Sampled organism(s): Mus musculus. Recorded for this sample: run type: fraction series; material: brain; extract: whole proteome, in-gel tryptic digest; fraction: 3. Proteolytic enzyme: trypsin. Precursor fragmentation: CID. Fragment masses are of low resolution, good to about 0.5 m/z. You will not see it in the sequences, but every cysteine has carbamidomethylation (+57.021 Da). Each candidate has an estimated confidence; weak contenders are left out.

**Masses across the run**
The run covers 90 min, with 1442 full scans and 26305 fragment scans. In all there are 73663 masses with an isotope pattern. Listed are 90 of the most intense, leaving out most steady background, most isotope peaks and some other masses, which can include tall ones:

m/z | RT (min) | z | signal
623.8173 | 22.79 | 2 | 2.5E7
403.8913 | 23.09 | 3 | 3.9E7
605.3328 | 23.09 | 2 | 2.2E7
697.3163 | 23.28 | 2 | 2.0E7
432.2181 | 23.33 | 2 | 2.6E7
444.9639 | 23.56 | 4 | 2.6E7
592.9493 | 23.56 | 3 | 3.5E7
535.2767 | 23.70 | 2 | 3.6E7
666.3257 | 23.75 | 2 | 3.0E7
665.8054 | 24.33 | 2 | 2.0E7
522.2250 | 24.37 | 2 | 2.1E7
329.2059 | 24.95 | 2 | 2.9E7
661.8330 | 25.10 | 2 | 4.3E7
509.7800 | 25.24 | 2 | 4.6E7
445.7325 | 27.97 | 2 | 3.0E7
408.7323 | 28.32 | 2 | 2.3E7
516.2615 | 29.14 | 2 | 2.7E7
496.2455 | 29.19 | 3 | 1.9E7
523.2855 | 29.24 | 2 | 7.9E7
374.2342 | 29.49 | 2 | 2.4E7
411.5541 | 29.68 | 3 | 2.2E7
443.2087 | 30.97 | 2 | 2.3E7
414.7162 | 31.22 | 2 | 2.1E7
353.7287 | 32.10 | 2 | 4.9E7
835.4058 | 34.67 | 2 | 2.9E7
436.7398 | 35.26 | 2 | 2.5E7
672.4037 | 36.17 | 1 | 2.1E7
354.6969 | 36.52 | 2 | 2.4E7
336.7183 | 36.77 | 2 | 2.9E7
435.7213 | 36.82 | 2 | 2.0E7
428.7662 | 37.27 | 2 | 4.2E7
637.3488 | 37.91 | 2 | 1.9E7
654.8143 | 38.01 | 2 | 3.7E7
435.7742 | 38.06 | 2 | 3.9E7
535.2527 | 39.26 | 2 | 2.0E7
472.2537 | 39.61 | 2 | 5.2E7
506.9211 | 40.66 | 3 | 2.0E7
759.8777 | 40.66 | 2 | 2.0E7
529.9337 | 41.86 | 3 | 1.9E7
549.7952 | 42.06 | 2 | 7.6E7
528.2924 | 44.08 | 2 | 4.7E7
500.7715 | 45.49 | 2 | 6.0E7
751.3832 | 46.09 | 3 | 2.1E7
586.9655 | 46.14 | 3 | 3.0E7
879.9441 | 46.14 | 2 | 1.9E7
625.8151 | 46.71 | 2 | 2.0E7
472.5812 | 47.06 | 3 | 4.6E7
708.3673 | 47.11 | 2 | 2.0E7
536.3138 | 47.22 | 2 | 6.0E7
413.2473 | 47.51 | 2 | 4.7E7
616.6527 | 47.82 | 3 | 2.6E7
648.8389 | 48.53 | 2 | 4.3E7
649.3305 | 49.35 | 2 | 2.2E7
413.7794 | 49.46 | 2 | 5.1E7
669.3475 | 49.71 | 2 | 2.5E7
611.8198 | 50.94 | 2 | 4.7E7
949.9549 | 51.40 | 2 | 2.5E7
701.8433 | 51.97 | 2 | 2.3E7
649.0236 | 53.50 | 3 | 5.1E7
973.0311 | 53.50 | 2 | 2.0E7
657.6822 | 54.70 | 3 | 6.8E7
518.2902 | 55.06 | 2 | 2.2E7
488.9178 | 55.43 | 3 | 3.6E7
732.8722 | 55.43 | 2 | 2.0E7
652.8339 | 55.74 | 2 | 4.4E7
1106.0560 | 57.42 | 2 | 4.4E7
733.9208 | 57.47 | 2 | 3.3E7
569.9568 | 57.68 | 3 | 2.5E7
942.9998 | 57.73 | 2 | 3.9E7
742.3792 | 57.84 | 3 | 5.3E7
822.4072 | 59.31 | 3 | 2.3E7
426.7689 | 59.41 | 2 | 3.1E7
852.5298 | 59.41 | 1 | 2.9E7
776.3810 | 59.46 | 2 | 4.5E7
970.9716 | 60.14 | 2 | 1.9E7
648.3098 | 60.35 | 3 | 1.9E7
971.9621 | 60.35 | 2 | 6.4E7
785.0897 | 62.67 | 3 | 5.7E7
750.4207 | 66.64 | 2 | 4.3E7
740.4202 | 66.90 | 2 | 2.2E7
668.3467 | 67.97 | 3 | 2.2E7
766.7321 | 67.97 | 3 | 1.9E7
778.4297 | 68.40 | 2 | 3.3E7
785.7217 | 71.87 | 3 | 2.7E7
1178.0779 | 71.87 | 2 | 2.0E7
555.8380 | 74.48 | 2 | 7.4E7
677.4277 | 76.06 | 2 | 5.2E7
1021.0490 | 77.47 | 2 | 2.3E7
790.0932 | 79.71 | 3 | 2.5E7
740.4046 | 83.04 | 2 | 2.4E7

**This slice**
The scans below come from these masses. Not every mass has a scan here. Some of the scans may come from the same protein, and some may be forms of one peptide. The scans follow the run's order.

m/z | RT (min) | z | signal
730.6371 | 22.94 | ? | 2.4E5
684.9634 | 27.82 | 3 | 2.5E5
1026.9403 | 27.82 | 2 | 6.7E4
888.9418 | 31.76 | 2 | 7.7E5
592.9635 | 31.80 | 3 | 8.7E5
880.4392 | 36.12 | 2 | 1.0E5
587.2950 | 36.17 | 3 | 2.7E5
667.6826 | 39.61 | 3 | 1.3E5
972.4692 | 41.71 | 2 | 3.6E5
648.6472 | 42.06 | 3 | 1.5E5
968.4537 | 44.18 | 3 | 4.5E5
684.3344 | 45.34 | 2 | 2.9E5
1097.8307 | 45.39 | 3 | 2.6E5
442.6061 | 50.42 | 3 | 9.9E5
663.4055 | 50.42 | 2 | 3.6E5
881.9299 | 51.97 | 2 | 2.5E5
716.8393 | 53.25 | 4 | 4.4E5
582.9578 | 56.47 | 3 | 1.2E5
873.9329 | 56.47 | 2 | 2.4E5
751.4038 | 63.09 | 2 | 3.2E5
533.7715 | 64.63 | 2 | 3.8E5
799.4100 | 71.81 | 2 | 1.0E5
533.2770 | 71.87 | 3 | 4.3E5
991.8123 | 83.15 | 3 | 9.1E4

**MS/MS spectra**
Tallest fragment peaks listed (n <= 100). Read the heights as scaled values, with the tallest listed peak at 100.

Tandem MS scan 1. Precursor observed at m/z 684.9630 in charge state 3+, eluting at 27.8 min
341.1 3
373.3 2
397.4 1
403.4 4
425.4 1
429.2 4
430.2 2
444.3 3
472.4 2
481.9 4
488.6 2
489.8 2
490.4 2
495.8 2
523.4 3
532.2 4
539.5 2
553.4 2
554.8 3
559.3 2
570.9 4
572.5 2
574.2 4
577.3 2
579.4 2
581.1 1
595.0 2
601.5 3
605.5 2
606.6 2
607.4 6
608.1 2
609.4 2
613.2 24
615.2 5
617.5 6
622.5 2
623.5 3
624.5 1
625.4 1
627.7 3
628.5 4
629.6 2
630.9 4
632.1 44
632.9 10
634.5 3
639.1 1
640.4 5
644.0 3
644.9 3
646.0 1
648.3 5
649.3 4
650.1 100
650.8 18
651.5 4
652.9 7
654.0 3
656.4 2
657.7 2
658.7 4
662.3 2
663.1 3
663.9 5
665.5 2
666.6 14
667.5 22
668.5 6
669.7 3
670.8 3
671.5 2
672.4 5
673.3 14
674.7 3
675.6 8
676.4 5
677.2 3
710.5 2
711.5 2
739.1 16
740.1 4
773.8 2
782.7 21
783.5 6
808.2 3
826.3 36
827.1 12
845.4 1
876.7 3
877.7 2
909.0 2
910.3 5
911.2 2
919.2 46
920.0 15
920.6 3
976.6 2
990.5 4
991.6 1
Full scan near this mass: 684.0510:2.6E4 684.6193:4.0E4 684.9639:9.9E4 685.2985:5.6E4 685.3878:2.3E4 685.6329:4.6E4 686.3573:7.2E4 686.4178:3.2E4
Best match: TDWSSGDASRPSSDSADSPK
Confidence in the match: 99%
Marked peaks: y18²⁺ = 919.2; y17²⁺ = 826.3; y18³⁺ = 613.2; b13²⁺ = 667.5; y16²⁺ = 782.7; y15²⁺ = 739.1; y10 = 990.5; b5 = 577.3; y10 isotope = 991.6

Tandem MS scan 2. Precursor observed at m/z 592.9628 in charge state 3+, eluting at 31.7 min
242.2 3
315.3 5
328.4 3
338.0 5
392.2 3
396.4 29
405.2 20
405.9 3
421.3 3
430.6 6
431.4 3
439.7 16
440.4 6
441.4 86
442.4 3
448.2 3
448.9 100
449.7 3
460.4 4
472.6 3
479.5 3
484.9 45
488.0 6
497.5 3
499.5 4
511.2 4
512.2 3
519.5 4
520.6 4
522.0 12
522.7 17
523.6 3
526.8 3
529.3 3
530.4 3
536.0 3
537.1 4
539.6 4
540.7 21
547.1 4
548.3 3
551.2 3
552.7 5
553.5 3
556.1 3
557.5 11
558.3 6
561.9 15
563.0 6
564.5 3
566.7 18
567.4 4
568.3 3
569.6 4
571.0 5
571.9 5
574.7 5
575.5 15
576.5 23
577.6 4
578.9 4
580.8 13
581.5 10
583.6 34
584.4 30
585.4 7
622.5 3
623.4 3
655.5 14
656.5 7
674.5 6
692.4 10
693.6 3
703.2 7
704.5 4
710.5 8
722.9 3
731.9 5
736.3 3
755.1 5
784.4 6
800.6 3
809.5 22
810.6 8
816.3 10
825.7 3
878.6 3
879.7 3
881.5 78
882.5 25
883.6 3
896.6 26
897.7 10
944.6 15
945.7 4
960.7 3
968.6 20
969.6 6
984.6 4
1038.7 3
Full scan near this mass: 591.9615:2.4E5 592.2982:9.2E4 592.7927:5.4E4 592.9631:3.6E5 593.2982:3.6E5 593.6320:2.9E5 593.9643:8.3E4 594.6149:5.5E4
Best match: HLSTPSSVSPEPQDPAK
Confidence in the match: 99%
Marked peaks: b9²⁺ = 448.9; y8²⁺ = 441.4; y8 = 881.5; y9²⁺ = 484.9; b8-H2O²⁺ = 396.4; b9 = 896.6; y8 isotope = 882.5; b8 = 809.5; y9 = 968.6; b8²⁺ = 405.2; b11²⁺ = 561.9; y6 = 655.5; b16²⁺ = 816.3; b9 isotope = 897.7; b7-H2O = 692.4; b7 = 710.5; b8 isotope = 810.6; y6 isotope = 656.5; y9 isotope = 969.6; y7 = 784.4; y3 = 315.3; b4-H2O = 421.3; b7-H2O isotope = 693.6; b6 = 623.4

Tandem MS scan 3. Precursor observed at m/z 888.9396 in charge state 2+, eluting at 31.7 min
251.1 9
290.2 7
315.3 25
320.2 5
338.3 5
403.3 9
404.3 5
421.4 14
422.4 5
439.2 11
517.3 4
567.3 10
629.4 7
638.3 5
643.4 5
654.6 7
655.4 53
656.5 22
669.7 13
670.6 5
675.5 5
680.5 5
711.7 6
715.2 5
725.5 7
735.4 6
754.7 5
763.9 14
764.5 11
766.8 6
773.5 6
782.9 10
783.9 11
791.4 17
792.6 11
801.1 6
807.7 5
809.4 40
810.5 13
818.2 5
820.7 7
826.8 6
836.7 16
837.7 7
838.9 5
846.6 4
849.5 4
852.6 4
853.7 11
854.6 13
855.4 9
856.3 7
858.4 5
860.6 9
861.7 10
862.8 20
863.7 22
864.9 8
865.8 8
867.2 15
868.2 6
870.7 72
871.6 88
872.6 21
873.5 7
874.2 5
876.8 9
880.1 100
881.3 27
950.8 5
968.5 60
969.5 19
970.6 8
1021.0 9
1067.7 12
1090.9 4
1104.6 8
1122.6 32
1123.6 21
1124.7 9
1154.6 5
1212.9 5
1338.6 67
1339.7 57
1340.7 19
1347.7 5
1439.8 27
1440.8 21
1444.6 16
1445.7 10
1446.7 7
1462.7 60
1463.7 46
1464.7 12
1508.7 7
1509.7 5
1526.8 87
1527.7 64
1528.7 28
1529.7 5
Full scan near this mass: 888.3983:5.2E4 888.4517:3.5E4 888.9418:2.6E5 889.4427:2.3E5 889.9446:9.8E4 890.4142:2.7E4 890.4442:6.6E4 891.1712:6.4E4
The same neutral mass as scan 2, in a different charge state and at about the same time. The peaks in common include that scan's b8, y3, y6 and y9.
Best match: HLSTPSSVSPEPQDPAK
Confidence in the match: 99%
Marked peaks: p-H2O²⁺ = 880.1; y15 = 1526.8; y13 = 1338.6; y15 isotope = 1527.7; y9 = 968.5; b14 = 1462.7; y13 isotope = 1339.7; y6 = 655.4; b14 isotope = 1463.7; b8 = 809.4; b11 = 1122.6; y14 = 1439.8; y3 = 315.3; y6 isotope = 656.5; b11 isotope = 1123.6; y14 isotope = 1440.8; y9 isotope = 969.5; b8-H2O = 791.4; b14-H2O = 1444.6; y15²⁺ = 763.9; b4-H2O = 421.4; b8 isotope = 810.5; y10 = 1067.7; b4 = 439.2; b8-H2O isotope = 792.6; b2 = 251.1; b11-H2O = 1104.6; y15-H2O = 1508.7; b3-H2O = 320.2; b4-H2O isotope = 422.4; b13 = 1347.7; y11 = 1154.6; b3 = 338.3; y6-NH3 = 638.3

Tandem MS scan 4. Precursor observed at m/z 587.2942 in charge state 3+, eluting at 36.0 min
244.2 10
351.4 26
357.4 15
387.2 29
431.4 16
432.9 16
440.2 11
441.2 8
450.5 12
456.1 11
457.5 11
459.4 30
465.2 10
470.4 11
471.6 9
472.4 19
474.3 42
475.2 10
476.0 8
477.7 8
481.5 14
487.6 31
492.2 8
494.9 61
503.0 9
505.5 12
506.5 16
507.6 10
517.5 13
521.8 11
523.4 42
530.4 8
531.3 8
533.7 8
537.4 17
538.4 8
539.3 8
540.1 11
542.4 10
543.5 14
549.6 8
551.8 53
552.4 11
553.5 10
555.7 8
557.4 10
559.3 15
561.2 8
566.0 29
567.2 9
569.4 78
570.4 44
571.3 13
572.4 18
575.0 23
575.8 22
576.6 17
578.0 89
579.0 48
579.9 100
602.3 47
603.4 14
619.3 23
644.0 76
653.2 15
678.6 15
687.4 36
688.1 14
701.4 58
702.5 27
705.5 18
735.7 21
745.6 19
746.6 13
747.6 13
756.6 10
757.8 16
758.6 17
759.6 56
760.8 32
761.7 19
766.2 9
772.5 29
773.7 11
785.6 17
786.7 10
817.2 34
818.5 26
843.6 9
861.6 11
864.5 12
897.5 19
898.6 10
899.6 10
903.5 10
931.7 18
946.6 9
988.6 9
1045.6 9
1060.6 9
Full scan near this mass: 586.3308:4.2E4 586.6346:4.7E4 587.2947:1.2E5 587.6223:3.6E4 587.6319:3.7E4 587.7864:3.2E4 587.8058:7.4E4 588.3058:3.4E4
Best match: VEHHDLSVAGLQSPDR
Confidence in the match: 99%
Marked peaks: b11²⁺ = 579.9; b12²⁺ = 644.0; b9²⁺ = 494.9; y5 = 602.3; b10²⁺ = 523.4; y4 = 474.3; b13²⁺ = 687.4; b8²⁺ = 459.4; y3 = 387.2; y7 = 772.5; b7 = 818.5; y5 isotope = 603.4; y7 isotope = 773.7; y4 isotope = 475.2; b9 = 988.6; b10 = 1045.6

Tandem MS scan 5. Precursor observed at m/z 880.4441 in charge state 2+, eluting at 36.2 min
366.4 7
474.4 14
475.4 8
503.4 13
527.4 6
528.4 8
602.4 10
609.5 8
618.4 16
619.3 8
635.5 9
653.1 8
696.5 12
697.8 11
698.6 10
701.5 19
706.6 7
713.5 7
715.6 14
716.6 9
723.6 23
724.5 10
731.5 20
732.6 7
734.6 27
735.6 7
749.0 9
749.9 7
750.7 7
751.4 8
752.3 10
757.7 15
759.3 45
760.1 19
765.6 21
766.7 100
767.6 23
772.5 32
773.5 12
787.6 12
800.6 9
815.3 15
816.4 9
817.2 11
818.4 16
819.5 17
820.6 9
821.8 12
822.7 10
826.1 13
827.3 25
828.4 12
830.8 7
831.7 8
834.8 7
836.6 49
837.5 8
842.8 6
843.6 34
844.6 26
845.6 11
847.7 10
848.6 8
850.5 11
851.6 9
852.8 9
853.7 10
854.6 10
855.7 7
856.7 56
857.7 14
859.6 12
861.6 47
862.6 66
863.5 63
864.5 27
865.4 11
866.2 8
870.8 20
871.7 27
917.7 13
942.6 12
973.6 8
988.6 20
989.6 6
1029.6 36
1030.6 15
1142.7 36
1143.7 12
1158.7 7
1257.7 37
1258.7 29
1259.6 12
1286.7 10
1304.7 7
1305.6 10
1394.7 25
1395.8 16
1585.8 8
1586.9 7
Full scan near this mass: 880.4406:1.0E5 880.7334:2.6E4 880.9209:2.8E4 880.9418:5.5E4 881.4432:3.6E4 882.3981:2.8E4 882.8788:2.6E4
The same neutral mass as scan 4, in a different charge state and at about the same time. Recurring here: that scan's b7, b9, y4, y5 and y7.
Best match: VEHHDLSVAGLQSPDR
Confidence in the match: 99%
Marked peaks: y14²⁺ = 766.7; y12 = 1257.7; y11 = 1142.7; y10 = 1029.6; y8 = 843.6; y7 = 772.5; y12 isotope = 1258.7; p-H2O²⁺ = 871.7; y13 = 1394.7; b6 = 731.5; b9 = 988.6; b5 = 618.4; y13 isotope = 1395.8; b7 = 818.4; y10 isotope = 1030.6; y6 = 715.6; y4 = 474.4; b4 = 503.4; b8 = 917.7; y9 = 942.6; y11 isotope = 1143.7; y7 isotope = 773.5; y5 = 602.4; b12 = 1286.7; b7-H2O = 800.6; b5 isotope = 619.3; b15 = 1585.8; b6 isotope = 732.6; b6-H2O = 713.5; b11 = 1158.7; b3 = 366.4; b15 isotope = 1586.9; b9 isotope = 989.6

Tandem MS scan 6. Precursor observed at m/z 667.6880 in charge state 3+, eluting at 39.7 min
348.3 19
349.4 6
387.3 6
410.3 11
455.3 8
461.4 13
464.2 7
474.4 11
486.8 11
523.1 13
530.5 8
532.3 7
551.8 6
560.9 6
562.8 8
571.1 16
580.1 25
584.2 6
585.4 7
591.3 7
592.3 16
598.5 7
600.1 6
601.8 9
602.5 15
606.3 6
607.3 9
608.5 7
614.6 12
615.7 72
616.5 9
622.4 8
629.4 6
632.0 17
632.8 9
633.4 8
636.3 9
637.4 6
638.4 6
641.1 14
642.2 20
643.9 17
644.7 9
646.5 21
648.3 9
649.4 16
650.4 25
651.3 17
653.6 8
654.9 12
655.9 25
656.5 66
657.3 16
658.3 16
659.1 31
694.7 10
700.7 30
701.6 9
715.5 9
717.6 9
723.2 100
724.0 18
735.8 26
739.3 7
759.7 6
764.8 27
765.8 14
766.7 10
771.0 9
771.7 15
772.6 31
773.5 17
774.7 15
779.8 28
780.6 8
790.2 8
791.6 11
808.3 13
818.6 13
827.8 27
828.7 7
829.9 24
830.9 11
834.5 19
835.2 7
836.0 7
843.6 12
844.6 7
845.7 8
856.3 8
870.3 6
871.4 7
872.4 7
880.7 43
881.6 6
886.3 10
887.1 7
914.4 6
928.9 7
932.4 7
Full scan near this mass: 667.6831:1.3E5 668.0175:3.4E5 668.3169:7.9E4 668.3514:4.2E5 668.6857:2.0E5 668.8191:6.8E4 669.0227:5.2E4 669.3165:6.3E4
Compared with scan 5, this peptide measures about 241.17 Da heavier. Shared peaks include that scan's y4, y6, y7 and y8. Moved by the same mass: that scan's b3 to 607.3 (b5 here).
Best match: LKVEHHDLSVAGLQSPDR
Confidence in the match: 99%
Marked peaks: b11²⁺ = 615.7; y16²⁺ = 880.7; y7 = 772.6; b13²⁺ = 700.7; b10²⁺ = 580.1; y7 isotope = 773.5; b12²⁺ = 643.9; y8 = 843.6; y4 = 474.4; b5 = 607.3; y6 = 715.5; b9²⁺ = 530.5; y8 isotope = 844.6; y12²⁺ = 629.4

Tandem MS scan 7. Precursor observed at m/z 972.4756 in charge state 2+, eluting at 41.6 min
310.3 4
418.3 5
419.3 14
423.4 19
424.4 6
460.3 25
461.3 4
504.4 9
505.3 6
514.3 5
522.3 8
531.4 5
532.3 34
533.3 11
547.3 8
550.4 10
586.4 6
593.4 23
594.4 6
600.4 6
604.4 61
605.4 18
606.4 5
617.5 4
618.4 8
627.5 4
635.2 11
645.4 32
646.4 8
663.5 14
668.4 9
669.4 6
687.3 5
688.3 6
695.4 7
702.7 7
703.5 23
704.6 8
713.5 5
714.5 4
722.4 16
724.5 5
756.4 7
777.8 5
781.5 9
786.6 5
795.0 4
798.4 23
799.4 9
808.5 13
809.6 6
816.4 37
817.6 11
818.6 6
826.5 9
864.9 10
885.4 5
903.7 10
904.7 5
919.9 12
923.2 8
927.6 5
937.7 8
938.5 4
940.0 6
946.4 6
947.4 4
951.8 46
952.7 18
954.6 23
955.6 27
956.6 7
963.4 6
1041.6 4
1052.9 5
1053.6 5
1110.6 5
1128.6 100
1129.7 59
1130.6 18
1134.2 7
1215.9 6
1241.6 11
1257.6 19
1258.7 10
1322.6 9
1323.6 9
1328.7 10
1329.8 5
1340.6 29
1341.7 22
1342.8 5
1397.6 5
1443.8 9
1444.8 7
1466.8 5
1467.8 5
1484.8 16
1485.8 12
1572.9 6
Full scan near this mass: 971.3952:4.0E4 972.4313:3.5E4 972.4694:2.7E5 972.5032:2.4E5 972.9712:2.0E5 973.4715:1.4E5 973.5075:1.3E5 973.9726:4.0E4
Best match: SEGVQDAEPQSLVGSPSTR
Confidence in the match: 90%
Marked peaks: y11 = 1128.6; y6 = 604.4; y11 isotope = 1129.7; b8 or y8 = 816.4; b13 = 1340.6; y4 = 460.3; y7 = 703.5; b8-H2O = 798.4; b13 isotope = 1341.7; y12 = 1257.6; y6 isotope = 605.4; b15 = 1484.8; y14²⁺ = 722.4; b15 isotope = 1485.8; b12 = 1241.6; y12 isotope = 1258.7; y17²⁺ = 864.9; y9 = 903.7; y13 = 1328.7; y14 = 1443.8; b13-H2O = 1322.6; y7 isotope = 704.6; y5 = 547.3; y14 isotope = 1444.8; y6-H2O = 586.4; b15-H2O = 1466.8; y15²⁺ = 786.6; y13 isotope = 1329.8; b14 = 1397.6; b7 = 687.3; y9 isotope = 904.7; b10 = 1041.6; y4 isotope = 461.3

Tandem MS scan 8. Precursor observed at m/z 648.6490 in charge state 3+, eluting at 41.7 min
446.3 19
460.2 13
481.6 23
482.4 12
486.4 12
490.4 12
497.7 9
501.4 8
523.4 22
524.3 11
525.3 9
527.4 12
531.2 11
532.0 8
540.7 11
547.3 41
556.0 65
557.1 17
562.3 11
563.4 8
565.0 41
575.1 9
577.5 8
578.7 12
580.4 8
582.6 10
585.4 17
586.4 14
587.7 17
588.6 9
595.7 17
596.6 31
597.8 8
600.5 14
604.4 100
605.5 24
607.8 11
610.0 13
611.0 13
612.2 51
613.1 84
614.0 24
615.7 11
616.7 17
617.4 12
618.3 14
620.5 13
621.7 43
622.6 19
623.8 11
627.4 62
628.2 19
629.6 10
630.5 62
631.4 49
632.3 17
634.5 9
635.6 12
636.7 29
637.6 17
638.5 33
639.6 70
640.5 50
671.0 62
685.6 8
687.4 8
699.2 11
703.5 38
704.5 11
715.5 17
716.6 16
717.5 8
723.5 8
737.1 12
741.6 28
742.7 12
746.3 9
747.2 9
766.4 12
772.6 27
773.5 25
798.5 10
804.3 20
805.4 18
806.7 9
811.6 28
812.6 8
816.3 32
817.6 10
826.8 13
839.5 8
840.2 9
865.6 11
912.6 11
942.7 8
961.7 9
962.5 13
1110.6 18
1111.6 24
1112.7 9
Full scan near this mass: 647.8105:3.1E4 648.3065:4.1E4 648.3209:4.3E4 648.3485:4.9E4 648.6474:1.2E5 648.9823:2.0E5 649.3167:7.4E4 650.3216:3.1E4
The same neutral mass as scan 7, in a different charge state and at about the same time. The peaks in common include scan 7's b7, y4, y5, y6 and y7.
Best match: SEGVQDAEPQSLVGSPSTR
Confidence in the match: 90%
Marked peaks: y6 = 604.4; b13²⁺ = 671.0; b12-H2O²⁺ = 612.2; b12²⁺ = 621.7; y11²⁺ or b11²⁺ = 565.0; y5 = 547.3; y7 = 703.5; y8 or b8 = 816.3; y6 isotope = 605.5; y4 = 460.2; y7 isotope = 704.5; y12²⁺ = 629.6; b7 = 687.4; b5 = 501.4

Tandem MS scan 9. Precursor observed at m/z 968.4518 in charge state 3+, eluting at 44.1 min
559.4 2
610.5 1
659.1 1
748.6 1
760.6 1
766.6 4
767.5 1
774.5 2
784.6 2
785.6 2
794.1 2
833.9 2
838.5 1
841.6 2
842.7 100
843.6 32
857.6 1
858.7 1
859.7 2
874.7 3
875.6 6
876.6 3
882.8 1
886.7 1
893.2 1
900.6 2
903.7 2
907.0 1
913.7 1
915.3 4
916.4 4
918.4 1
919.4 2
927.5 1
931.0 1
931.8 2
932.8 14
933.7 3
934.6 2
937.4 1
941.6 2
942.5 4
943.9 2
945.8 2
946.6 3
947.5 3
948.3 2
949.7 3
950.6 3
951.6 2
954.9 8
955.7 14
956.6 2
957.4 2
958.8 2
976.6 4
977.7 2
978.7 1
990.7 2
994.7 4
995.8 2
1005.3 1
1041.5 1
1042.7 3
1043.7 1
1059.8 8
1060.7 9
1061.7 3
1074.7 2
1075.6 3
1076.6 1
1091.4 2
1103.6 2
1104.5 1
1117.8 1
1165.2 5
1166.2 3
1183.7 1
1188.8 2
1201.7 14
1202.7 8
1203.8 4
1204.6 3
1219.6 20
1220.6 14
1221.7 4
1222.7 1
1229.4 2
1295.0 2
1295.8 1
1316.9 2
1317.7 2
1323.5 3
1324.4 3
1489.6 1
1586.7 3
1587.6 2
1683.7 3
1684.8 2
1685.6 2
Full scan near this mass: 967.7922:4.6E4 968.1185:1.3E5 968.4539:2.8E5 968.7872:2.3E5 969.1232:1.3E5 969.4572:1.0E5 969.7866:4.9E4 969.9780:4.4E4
Best match: EQSTKPIPLPQPPPCEGDNDEEEPAK via the M+1 peak
Confidence in the match: 60%
Not ruled out: EQSTKPIPLPQPPPCEGDN(deam)DEEEPAK (prob. 35%)
Marked peaks (best match): y15²⁺ = 842.7; b11 = 1219.6; b11-H2O = 1201.7; b11 isotope = 1220.6; y17²⁺ = 954.9; y19²⁺ = 1059.8; y21²⁺ = 1165.2; b9 = 994.7; b9-H2O = 976.6; y24²⁺ = 1323.5; y15 = 1683.7; y14 = 1586.7; y15 isotope = 1684.8; y14 isotope = 1587.6; b9-H2O isotope = 977.7; b9 isotope = 995.8

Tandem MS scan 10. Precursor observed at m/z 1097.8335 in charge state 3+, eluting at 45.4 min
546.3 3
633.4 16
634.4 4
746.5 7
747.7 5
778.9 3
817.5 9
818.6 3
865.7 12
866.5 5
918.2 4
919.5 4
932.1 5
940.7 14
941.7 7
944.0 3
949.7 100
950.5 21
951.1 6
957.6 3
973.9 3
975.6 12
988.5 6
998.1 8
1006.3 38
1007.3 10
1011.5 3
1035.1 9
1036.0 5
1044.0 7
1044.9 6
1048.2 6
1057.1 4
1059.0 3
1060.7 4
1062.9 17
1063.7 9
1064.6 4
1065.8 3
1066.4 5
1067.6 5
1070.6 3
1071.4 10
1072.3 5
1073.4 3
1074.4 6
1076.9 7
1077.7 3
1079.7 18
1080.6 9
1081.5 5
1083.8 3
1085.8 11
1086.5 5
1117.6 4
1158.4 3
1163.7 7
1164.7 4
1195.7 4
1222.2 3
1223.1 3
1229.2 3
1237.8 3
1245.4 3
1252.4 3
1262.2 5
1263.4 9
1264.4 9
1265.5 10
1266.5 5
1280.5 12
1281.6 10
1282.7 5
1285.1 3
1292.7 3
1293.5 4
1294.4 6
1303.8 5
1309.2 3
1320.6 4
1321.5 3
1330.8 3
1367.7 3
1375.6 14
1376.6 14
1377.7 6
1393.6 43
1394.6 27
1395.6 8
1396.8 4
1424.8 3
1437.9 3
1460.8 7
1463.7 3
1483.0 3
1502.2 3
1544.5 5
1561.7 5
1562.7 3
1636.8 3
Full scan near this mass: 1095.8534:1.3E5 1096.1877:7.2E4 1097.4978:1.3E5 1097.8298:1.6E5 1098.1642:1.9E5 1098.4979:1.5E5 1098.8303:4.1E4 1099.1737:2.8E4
Best match: QSGVANEGTDTGYLPASSM(ox)SSATSGTALSQEGGR via the M+1 peak
Confidence in the match: 85%
Marked peaks: y20²⁺ = 949.7; b14 = 1393.6; y21²⁺ = 1006.3; b14 isotope = 1394.6; y6 = 633.4; b14-H2O = 1375.6; y20-H2O²⁺ = 940.7; b14-H2O isotope = 1376.6; b13 = 1280.5; y10 = 975.6; y18²⁺ = 865.7; b13 isotope = 1281.6; b27-H2O²⁺ = 1264.4; y8 = 817.5; y7 = 746.5; y12 = 1163.7; b16 = 1561.7; b11 = 1060.7; y6 isotope = 634.4; b12 = 1117.6; y12 isotope = 1164.7; y28²⁺ = 1367.7; y5 = 546.3; y29²⁺ = 1424.8; y8 isotope = 818.6; b16 isotope = 1562.7

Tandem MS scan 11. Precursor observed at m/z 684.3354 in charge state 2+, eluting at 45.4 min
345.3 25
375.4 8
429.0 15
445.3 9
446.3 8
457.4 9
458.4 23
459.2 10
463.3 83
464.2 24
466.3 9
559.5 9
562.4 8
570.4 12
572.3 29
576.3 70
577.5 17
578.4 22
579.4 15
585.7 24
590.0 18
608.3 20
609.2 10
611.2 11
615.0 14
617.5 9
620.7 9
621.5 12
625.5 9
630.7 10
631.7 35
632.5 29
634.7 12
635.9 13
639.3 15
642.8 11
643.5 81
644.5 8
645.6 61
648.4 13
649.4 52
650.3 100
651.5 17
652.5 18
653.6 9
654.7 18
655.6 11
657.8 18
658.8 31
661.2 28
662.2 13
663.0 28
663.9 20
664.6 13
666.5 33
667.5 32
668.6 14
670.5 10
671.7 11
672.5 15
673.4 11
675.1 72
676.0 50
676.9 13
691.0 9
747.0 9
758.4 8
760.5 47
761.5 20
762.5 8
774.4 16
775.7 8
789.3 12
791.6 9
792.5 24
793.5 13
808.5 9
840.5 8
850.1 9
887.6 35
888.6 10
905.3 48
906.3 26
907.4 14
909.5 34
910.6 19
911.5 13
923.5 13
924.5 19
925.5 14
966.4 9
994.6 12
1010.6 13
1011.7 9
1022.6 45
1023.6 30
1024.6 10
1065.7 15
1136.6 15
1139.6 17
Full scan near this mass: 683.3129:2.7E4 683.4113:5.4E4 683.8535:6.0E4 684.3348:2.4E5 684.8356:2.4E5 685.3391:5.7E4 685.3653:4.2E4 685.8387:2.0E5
Best match: VEESYALLCQR
Confidence in the match: 99%
Marked peaks: y3 = 463.3; p-H2O²⁺ = 675.1; y4 = 576.3; b8 = 905.3; y6 = 760.5; b8 isotope = 906.3; y3 isotope = 464.2; b7 = 792.5; b5 = 608.3; y6 isotope = 761.5; y4 isotope = 577.5; y9 = 1139.6; b7-H2O = 774.4; b9 = 1065.7; y8 = 1010.6; b7 isotope = 793.5; y7 = 923.5; b5 isotope = 609.2; y8 isotope = 1011.7

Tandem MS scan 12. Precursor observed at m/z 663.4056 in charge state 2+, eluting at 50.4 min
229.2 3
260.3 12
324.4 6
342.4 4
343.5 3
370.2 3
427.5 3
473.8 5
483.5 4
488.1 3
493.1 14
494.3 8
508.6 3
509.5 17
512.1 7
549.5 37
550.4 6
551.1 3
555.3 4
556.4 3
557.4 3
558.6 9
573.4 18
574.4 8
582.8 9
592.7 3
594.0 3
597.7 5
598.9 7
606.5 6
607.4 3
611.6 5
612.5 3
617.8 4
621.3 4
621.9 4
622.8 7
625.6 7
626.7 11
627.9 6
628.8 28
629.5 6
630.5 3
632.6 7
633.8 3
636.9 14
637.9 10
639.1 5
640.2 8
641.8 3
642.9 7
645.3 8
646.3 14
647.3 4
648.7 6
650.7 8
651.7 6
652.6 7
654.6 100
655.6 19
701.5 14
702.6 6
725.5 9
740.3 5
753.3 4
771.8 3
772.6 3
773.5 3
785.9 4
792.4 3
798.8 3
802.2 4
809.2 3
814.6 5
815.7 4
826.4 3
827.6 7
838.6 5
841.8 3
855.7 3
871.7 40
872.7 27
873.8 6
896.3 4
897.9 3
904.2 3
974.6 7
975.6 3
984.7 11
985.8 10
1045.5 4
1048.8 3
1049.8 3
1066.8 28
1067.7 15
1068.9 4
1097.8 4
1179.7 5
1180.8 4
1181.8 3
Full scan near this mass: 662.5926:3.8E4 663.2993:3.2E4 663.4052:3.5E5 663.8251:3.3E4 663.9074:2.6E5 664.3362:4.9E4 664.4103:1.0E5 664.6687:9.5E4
Best match: EVLLGLKPSEIK
Confidence in the match: 99%
Marked peaks: p-H2O²⁺ = 654.6; y8 = 871.7; y10²⁺ = 549.5; b10 = 1066.8; y8 isotope = 872.7; y5 = 573.4; b10 isotope = 1067.7; y9²⁺ = 493.1; y6 = 701.5; y2 = 260.3; y9 = 984.7; y5 isotope = 574.4; b6 = 625.6; y6 isotope = 702.6; y7 = 814.6; b3 = 342.4; y10 = 1097.8; b2 = 229.2

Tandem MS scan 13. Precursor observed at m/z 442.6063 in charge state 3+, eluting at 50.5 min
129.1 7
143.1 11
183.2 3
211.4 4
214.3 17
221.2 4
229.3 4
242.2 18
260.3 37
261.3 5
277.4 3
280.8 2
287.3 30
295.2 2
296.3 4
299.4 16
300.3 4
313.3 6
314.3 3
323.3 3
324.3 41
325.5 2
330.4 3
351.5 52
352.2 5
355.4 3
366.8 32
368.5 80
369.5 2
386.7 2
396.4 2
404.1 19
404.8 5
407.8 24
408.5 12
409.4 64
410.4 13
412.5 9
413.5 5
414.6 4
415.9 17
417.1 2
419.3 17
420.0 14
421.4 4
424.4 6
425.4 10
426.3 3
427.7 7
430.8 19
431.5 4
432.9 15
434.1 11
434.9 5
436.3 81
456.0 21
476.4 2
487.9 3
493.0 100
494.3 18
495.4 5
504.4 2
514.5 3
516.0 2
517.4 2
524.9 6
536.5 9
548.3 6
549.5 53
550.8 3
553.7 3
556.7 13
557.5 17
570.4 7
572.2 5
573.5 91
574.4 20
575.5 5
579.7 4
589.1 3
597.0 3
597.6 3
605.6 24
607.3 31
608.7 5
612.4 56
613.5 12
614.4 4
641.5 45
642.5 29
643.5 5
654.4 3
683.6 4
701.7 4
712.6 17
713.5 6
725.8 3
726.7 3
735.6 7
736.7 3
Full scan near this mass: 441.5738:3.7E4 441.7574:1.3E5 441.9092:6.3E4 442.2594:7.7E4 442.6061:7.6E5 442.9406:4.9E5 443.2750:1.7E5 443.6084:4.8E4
The same neutral mass as scan 12, at another charge and at about the same time. Shared peaks include scan 12's y2, y5, y9²⁺ and y10²⁺.
Best match: EVLLGLKPSEIK
Confidence in the match: 99%
Marked peaks: y9²⁺ = 493.0; y5 = 573.5; y8²⁺ = 436.3; b7-H2O²⁺ = 368.5; y10²⁺ = 549.5; y6²⁺ = 351.5; y2 = 260.3; y10³⁺ = 366.8; y5²⁺ = 287.3; y7²⁺ = 407.8; y5 isotope = 574.4; b5-H2O = 494.3; y2-H2O = 242.2; b5-H2O isotope = 495.4; y4 = 476.4

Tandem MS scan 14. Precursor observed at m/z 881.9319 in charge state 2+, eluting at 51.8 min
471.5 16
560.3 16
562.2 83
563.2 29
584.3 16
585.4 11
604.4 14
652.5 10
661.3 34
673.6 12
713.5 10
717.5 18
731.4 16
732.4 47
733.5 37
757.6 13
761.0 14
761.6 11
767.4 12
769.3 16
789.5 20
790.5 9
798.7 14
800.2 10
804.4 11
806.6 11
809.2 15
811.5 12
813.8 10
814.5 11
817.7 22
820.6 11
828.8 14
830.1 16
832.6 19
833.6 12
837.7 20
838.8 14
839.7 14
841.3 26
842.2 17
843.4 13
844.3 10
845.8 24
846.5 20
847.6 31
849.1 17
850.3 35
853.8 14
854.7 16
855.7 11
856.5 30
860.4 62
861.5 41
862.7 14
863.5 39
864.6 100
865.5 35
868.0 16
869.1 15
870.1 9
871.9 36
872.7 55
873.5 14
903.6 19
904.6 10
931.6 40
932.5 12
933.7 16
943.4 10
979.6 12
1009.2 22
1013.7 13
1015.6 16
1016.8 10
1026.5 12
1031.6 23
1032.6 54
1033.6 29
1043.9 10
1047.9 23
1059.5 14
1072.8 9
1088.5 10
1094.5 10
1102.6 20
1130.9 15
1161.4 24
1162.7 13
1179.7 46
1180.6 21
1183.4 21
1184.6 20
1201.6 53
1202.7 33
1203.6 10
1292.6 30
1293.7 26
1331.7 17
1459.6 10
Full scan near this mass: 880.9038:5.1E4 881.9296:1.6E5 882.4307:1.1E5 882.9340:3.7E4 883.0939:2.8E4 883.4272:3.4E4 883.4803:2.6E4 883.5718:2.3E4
Best match: IEEVLM(ox)TAQAVEEER
Confidence in the match: 99%
Marked peaks: y4 = 562.2; y7 = 860.4; p-H2O²⁺ = 872.7; y9 = 1032.6; b11 = 1201.6; y6 = 732.4; y10 = 1179.7; y7 isotope = 861.5; y8 = 931.6; y5 = 661.3; b11 isotope = 1202.7; y11 = 1292.6; y4 isotope = 563.2; y9 isotope = 1033.6; y11 isotope = 1293.7; b9 = 1031.6; y10 isotope = 1180.6; b10 = 1102.6; b8 = 903.6; b5 = 584.3; b6 = 731.4; y13²⁺ = 761.0; y8 isotope = 932.5; b8 isotope = 904.6; b13 = 1459.6

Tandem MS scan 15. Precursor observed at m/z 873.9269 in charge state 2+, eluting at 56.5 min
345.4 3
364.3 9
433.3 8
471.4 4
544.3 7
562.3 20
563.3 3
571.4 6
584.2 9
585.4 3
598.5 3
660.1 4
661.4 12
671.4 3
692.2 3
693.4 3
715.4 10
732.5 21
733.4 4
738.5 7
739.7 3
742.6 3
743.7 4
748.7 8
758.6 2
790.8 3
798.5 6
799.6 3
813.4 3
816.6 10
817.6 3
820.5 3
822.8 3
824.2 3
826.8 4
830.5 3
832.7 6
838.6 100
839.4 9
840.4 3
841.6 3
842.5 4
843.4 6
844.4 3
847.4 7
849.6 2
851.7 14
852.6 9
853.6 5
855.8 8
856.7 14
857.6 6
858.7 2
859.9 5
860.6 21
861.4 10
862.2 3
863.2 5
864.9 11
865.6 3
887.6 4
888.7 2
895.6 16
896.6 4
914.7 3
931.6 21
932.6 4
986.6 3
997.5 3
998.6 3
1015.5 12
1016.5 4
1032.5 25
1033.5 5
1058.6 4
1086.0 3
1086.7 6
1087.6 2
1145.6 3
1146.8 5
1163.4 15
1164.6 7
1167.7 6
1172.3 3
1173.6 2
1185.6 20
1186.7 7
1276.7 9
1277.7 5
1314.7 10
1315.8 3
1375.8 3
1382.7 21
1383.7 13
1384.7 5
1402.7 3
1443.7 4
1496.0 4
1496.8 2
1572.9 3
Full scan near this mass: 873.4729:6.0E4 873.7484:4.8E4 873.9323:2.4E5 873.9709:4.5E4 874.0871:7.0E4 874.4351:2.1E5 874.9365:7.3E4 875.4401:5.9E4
Compared with scan 14, this peptide measures about 16.01 Da lighter. Shared peaks include scan 14's b5, y4, y5, y6, y7, y8 and y9. Shifted by that mass: scan 14's b6 to 715.4, b8 to 887.6, b10 to 1086.7, b11 to 1185.6, b13 to 1443.7.
Best match: IEEVLMTAQAVEEER
Confidence in the match: 90%
Marked peaks: y9 = 1032.5; y6 = 732.5; y8 = 931.6; y7 = 860.6; b11 = 1185.6; y4 = 562.3; y10 = 1163.4; y5 = 661.4; b9 or y9-NH3 = 1015.5; p-H2O²⁺ = 864.9; b6 = 715.4; b7 = 816.6; b12 = 1314.7; y7 isotope = 861.4; y11 = 1276.7; b5 = 584.2; y3 = 433.3; b11 isotope = 1186.7; y4-H2O = 544.3; y10 isotope = 1164.6; b10 = 1086.7; b11-H2O = 1167.7; y7-NH3 = 843.4; b7-H2O = 798.5; y9 isotope = 1033.5; y11 isotope = 1277.7; b8 = 887.6; y7-H2O = 842.5; y6 isotope = 733.4; y8 isotope = 932.6; b13 = 1443.7; b4 = 471.4; a10 = 1058.6; b14 = 1572.9; b12 isotope = 1315.8; b5 isotope = 585.4; b7-H2O isotope = 799.6; b9-H2O = 997.5; y10-H2O = 1145.6; y12 = 1375.8; y4 isotope = 563.3; y7-NH3 isotope = 844.4; b8 isotope = 888.7; b10 isotope = 1087.6

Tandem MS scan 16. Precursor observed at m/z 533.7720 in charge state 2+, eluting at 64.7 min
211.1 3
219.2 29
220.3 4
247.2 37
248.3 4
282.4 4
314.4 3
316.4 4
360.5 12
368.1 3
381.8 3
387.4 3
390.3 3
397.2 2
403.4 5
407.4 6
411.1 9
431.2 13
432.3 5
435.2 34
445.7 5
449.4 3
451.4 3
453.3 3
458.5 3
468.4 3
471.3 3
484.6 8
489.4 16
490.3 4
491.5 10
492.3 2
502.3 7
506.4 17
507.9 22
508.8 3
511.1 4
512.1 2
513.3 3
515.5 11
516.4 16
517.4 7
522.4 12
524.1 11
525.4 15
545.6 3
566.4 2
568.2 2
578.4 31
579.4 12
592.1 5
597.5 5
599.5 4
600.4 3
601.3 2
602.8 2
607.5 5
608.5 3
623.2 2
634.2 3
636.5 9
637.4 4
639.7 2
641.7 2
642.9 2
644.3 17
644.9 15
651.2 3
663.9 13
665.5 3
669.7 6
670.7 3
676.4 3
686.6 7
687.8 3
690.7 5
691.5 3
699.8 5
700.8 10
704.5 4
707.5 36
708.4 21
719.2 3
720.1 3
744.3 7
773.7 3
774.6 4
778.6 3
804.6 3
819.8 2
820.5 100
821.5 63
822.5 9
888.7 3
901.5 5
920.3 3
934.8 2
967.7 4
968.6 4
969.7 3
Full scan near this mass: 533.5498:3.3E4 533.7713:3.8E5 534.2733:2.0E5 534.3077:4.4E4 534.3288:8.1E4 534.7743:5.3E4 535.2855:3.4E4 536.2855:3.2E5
Best match: VFLEFHQF
Confidence in the match: 99%
Marked peaks: y6 = 820.5; y6 isotope = 821.5; b2 = 247.2; y5 = 707.5; y4 = 578.4; a2 = 219.2; y5 isotope = 708.4; b4 = 489.4; y3 = 431.2; b3 = 360.5; y4 isotope = 579.4; y6²⁺ = 411.1; b5 = 636.5; b7 = 901.5; y3 isotope = 432.3; b4 isotope = 490.3; b5 isotope = 637.4; y7 = 967.7

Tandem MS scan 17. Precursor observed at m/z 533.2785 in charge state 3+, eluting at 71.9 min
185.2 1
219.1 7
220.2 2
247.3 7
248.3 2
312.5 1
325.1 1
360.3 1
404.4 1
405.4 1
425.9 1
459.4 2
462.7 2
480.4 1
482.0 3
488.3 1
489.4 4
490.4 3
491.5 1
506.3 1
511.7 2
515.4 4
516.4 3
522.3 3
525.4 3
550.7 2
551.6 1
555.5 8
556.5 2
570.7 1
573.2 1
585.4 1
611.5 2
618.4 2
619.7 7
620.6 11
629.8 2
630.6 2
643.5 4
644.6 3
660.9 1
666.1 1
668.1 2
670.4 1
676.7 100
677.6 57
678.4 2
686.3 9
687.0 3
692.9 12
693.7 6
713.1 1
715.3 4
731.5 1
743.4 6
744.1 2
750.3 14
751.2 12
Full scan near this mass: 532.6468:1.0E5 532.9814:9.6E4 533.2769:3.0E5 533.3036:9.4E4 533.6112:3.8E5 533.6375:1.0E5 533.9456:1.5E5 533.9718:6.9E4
Compared with scan 16, this peptide measures about 531.28 Da heavier. Recurring here: scan 16's b2 and b4. Shifted by that mass, divided by the ion's charge: scan 16's y6²⁺ to 676.7 (y10²⁺ here).
Best match: VFLEFHQFFLDR
Confidence in the match: 90%
Marked peaks: y10²⁺ = 676.7; y11²⁺ = 750.3; y8²⁺ = 555.5; b2 = 247.3; y9²⁺ = 619.7; a2 = 219.1; b4 = 489.4

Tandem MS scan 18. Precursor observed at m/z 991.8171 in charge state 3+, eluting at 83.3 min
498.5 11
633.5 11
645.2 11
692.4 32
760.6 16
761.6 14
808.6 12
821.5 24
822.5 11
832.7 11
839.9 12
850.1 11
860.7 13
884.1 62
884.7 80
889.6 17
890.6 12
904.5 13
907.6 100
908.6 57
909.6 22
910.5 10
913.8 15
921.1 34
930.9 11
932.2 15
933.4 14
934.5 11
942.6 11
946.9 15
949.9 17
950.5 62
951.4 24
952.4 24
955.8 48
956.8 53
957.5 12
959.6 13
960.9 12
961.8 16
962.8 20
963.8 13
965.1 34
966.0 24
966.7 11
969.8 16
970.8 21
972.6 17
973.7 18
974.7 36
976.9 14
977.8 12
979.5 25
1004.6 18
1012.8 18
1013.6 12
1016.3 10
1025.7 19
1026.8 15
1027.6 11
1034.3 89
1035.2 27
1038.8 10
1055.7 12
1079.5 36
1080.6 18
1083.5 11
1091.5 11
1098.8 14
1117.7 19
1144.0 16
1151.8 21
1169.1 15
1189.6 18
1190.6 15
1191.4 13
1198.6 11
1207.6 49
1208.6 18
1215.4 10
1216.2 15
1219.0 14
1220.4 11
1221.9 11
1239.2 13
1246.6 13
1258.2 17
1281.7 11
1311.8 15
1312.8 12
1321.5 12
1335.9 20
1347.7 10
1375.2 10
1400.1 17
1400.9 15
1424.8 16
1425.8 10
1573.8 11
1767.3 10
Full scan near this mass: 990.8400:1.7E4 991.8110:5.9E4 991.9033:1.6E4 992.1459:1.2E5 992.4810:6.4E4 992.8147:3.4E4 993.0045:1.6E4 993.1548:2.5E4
Best match: VPTTVFDFPPPLLDQVQEEECEVER
Confidence in the match: 90%
Marked peaks: b8 = 907.6; y17²⁺ = 1034.3; b16²⁺ = 884.1; y7 = 950.5; b8 isotope = 908.6; y9 = 1207.6; y8 = 1079.5; y5 = 692.4; y6 = 821.5; y7 isotope = 951.4; b23²⁺ = 1335.9; y9 isotope = 1208.6; y8 isotope = 1080.6; b9 = 1004.6; y9-H2O = 1189.6; b18²⁺ = 1012.8; b13 = 1424.8; b12 = 1311.8; b12 isotope = 1312.8; b5 = 498.5; y6 isotope = 822.5; b21²⁺ = 1221.9; b11 = 1198.6; b13 isotope = 1425.8

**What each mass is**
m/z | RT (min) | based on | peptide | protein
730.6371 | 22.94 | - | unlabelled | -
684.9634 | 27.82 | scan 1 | TDWSSGDASRPSSDSADSPK | Arhgef12
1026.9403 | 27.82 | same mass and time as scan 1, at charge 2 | TDWSSGDASRPSSDSADSPK | Arhgef12
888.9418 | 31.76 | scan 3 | HLSTPSSVSPEPQDPAK | Arhgef12
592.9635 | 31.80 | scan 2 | HLSTPSSVSPEPQDPAK | Arhgef12
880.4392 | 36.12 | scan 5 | VEHHDLSVAGLQSPDR | Arhgef12
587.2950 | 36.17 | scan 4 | VEHHDLSVAGLQSPDR | Arhgef12
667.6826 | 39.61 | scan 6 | LKVEHHDLSVAGLQSPDR | Arhgef12
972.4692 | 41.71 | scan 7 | SEGVQDAEPQSLVGSPSTR | Arhgef12
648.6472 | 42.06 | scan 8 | SEGVQDAEPQSLVGSPSTR | Arhgef12
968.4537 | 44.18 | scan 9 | EQSTKPIPLPQPPPCEGDNDEEEPAK via the M+1 peak (uncertain) | Arhgef12
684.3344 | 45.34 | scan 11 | VEESYALLCQR | Arhgef12
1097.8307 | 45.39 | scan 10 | QSGVANEGTDTGYLPASSM(ox)SSATSGTALSQEGGR via the M+1 peak | Arhgef12
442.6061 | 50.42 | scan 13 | EVLLGLKPSEIK | Arhgef12
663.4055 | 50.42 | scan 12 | EVLLGLKPSEIK | Arhgef12
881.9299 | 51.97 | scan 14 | IEEVLM(ox)TAQAVEEER | Arhgef12
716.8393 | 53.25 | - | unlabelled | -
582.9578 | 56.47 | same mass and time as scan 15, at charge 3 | IEEVLMTAQAVEEER | Arhgef12
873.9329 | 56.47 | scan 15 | IEEVLMTAQAVEEER | Arhgef12
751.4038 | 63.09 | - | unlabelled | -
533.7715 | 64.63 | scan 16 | VFLEFHQF | Arhgef12
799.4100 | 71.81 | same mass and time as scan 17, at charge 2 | VFLEFHQFFLDR | Arhgef12
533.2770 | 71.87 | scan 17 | VFLEFHQFFLDR | Arhgef12
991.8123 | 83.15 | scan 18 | VPTTVFDFPPPLLDQVQEEECEVER | Arhgef12

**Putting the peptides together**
- Scans 1, 2, 3, 4, 5, 6, 7, 8, 9, 10, 11, 12, 13, 14, 15, 16, 17 and 18: 13 peptides of Rho guanine nucleotide exchange factor 12 (Arhgef12, Q8R4H2). These scans cover residues 292-311, 327-345, 421-432, 526-540, 629-645, 648-681, 706-730, 776-787, 1136-1179 and 1519-1529 of its 1543 residues.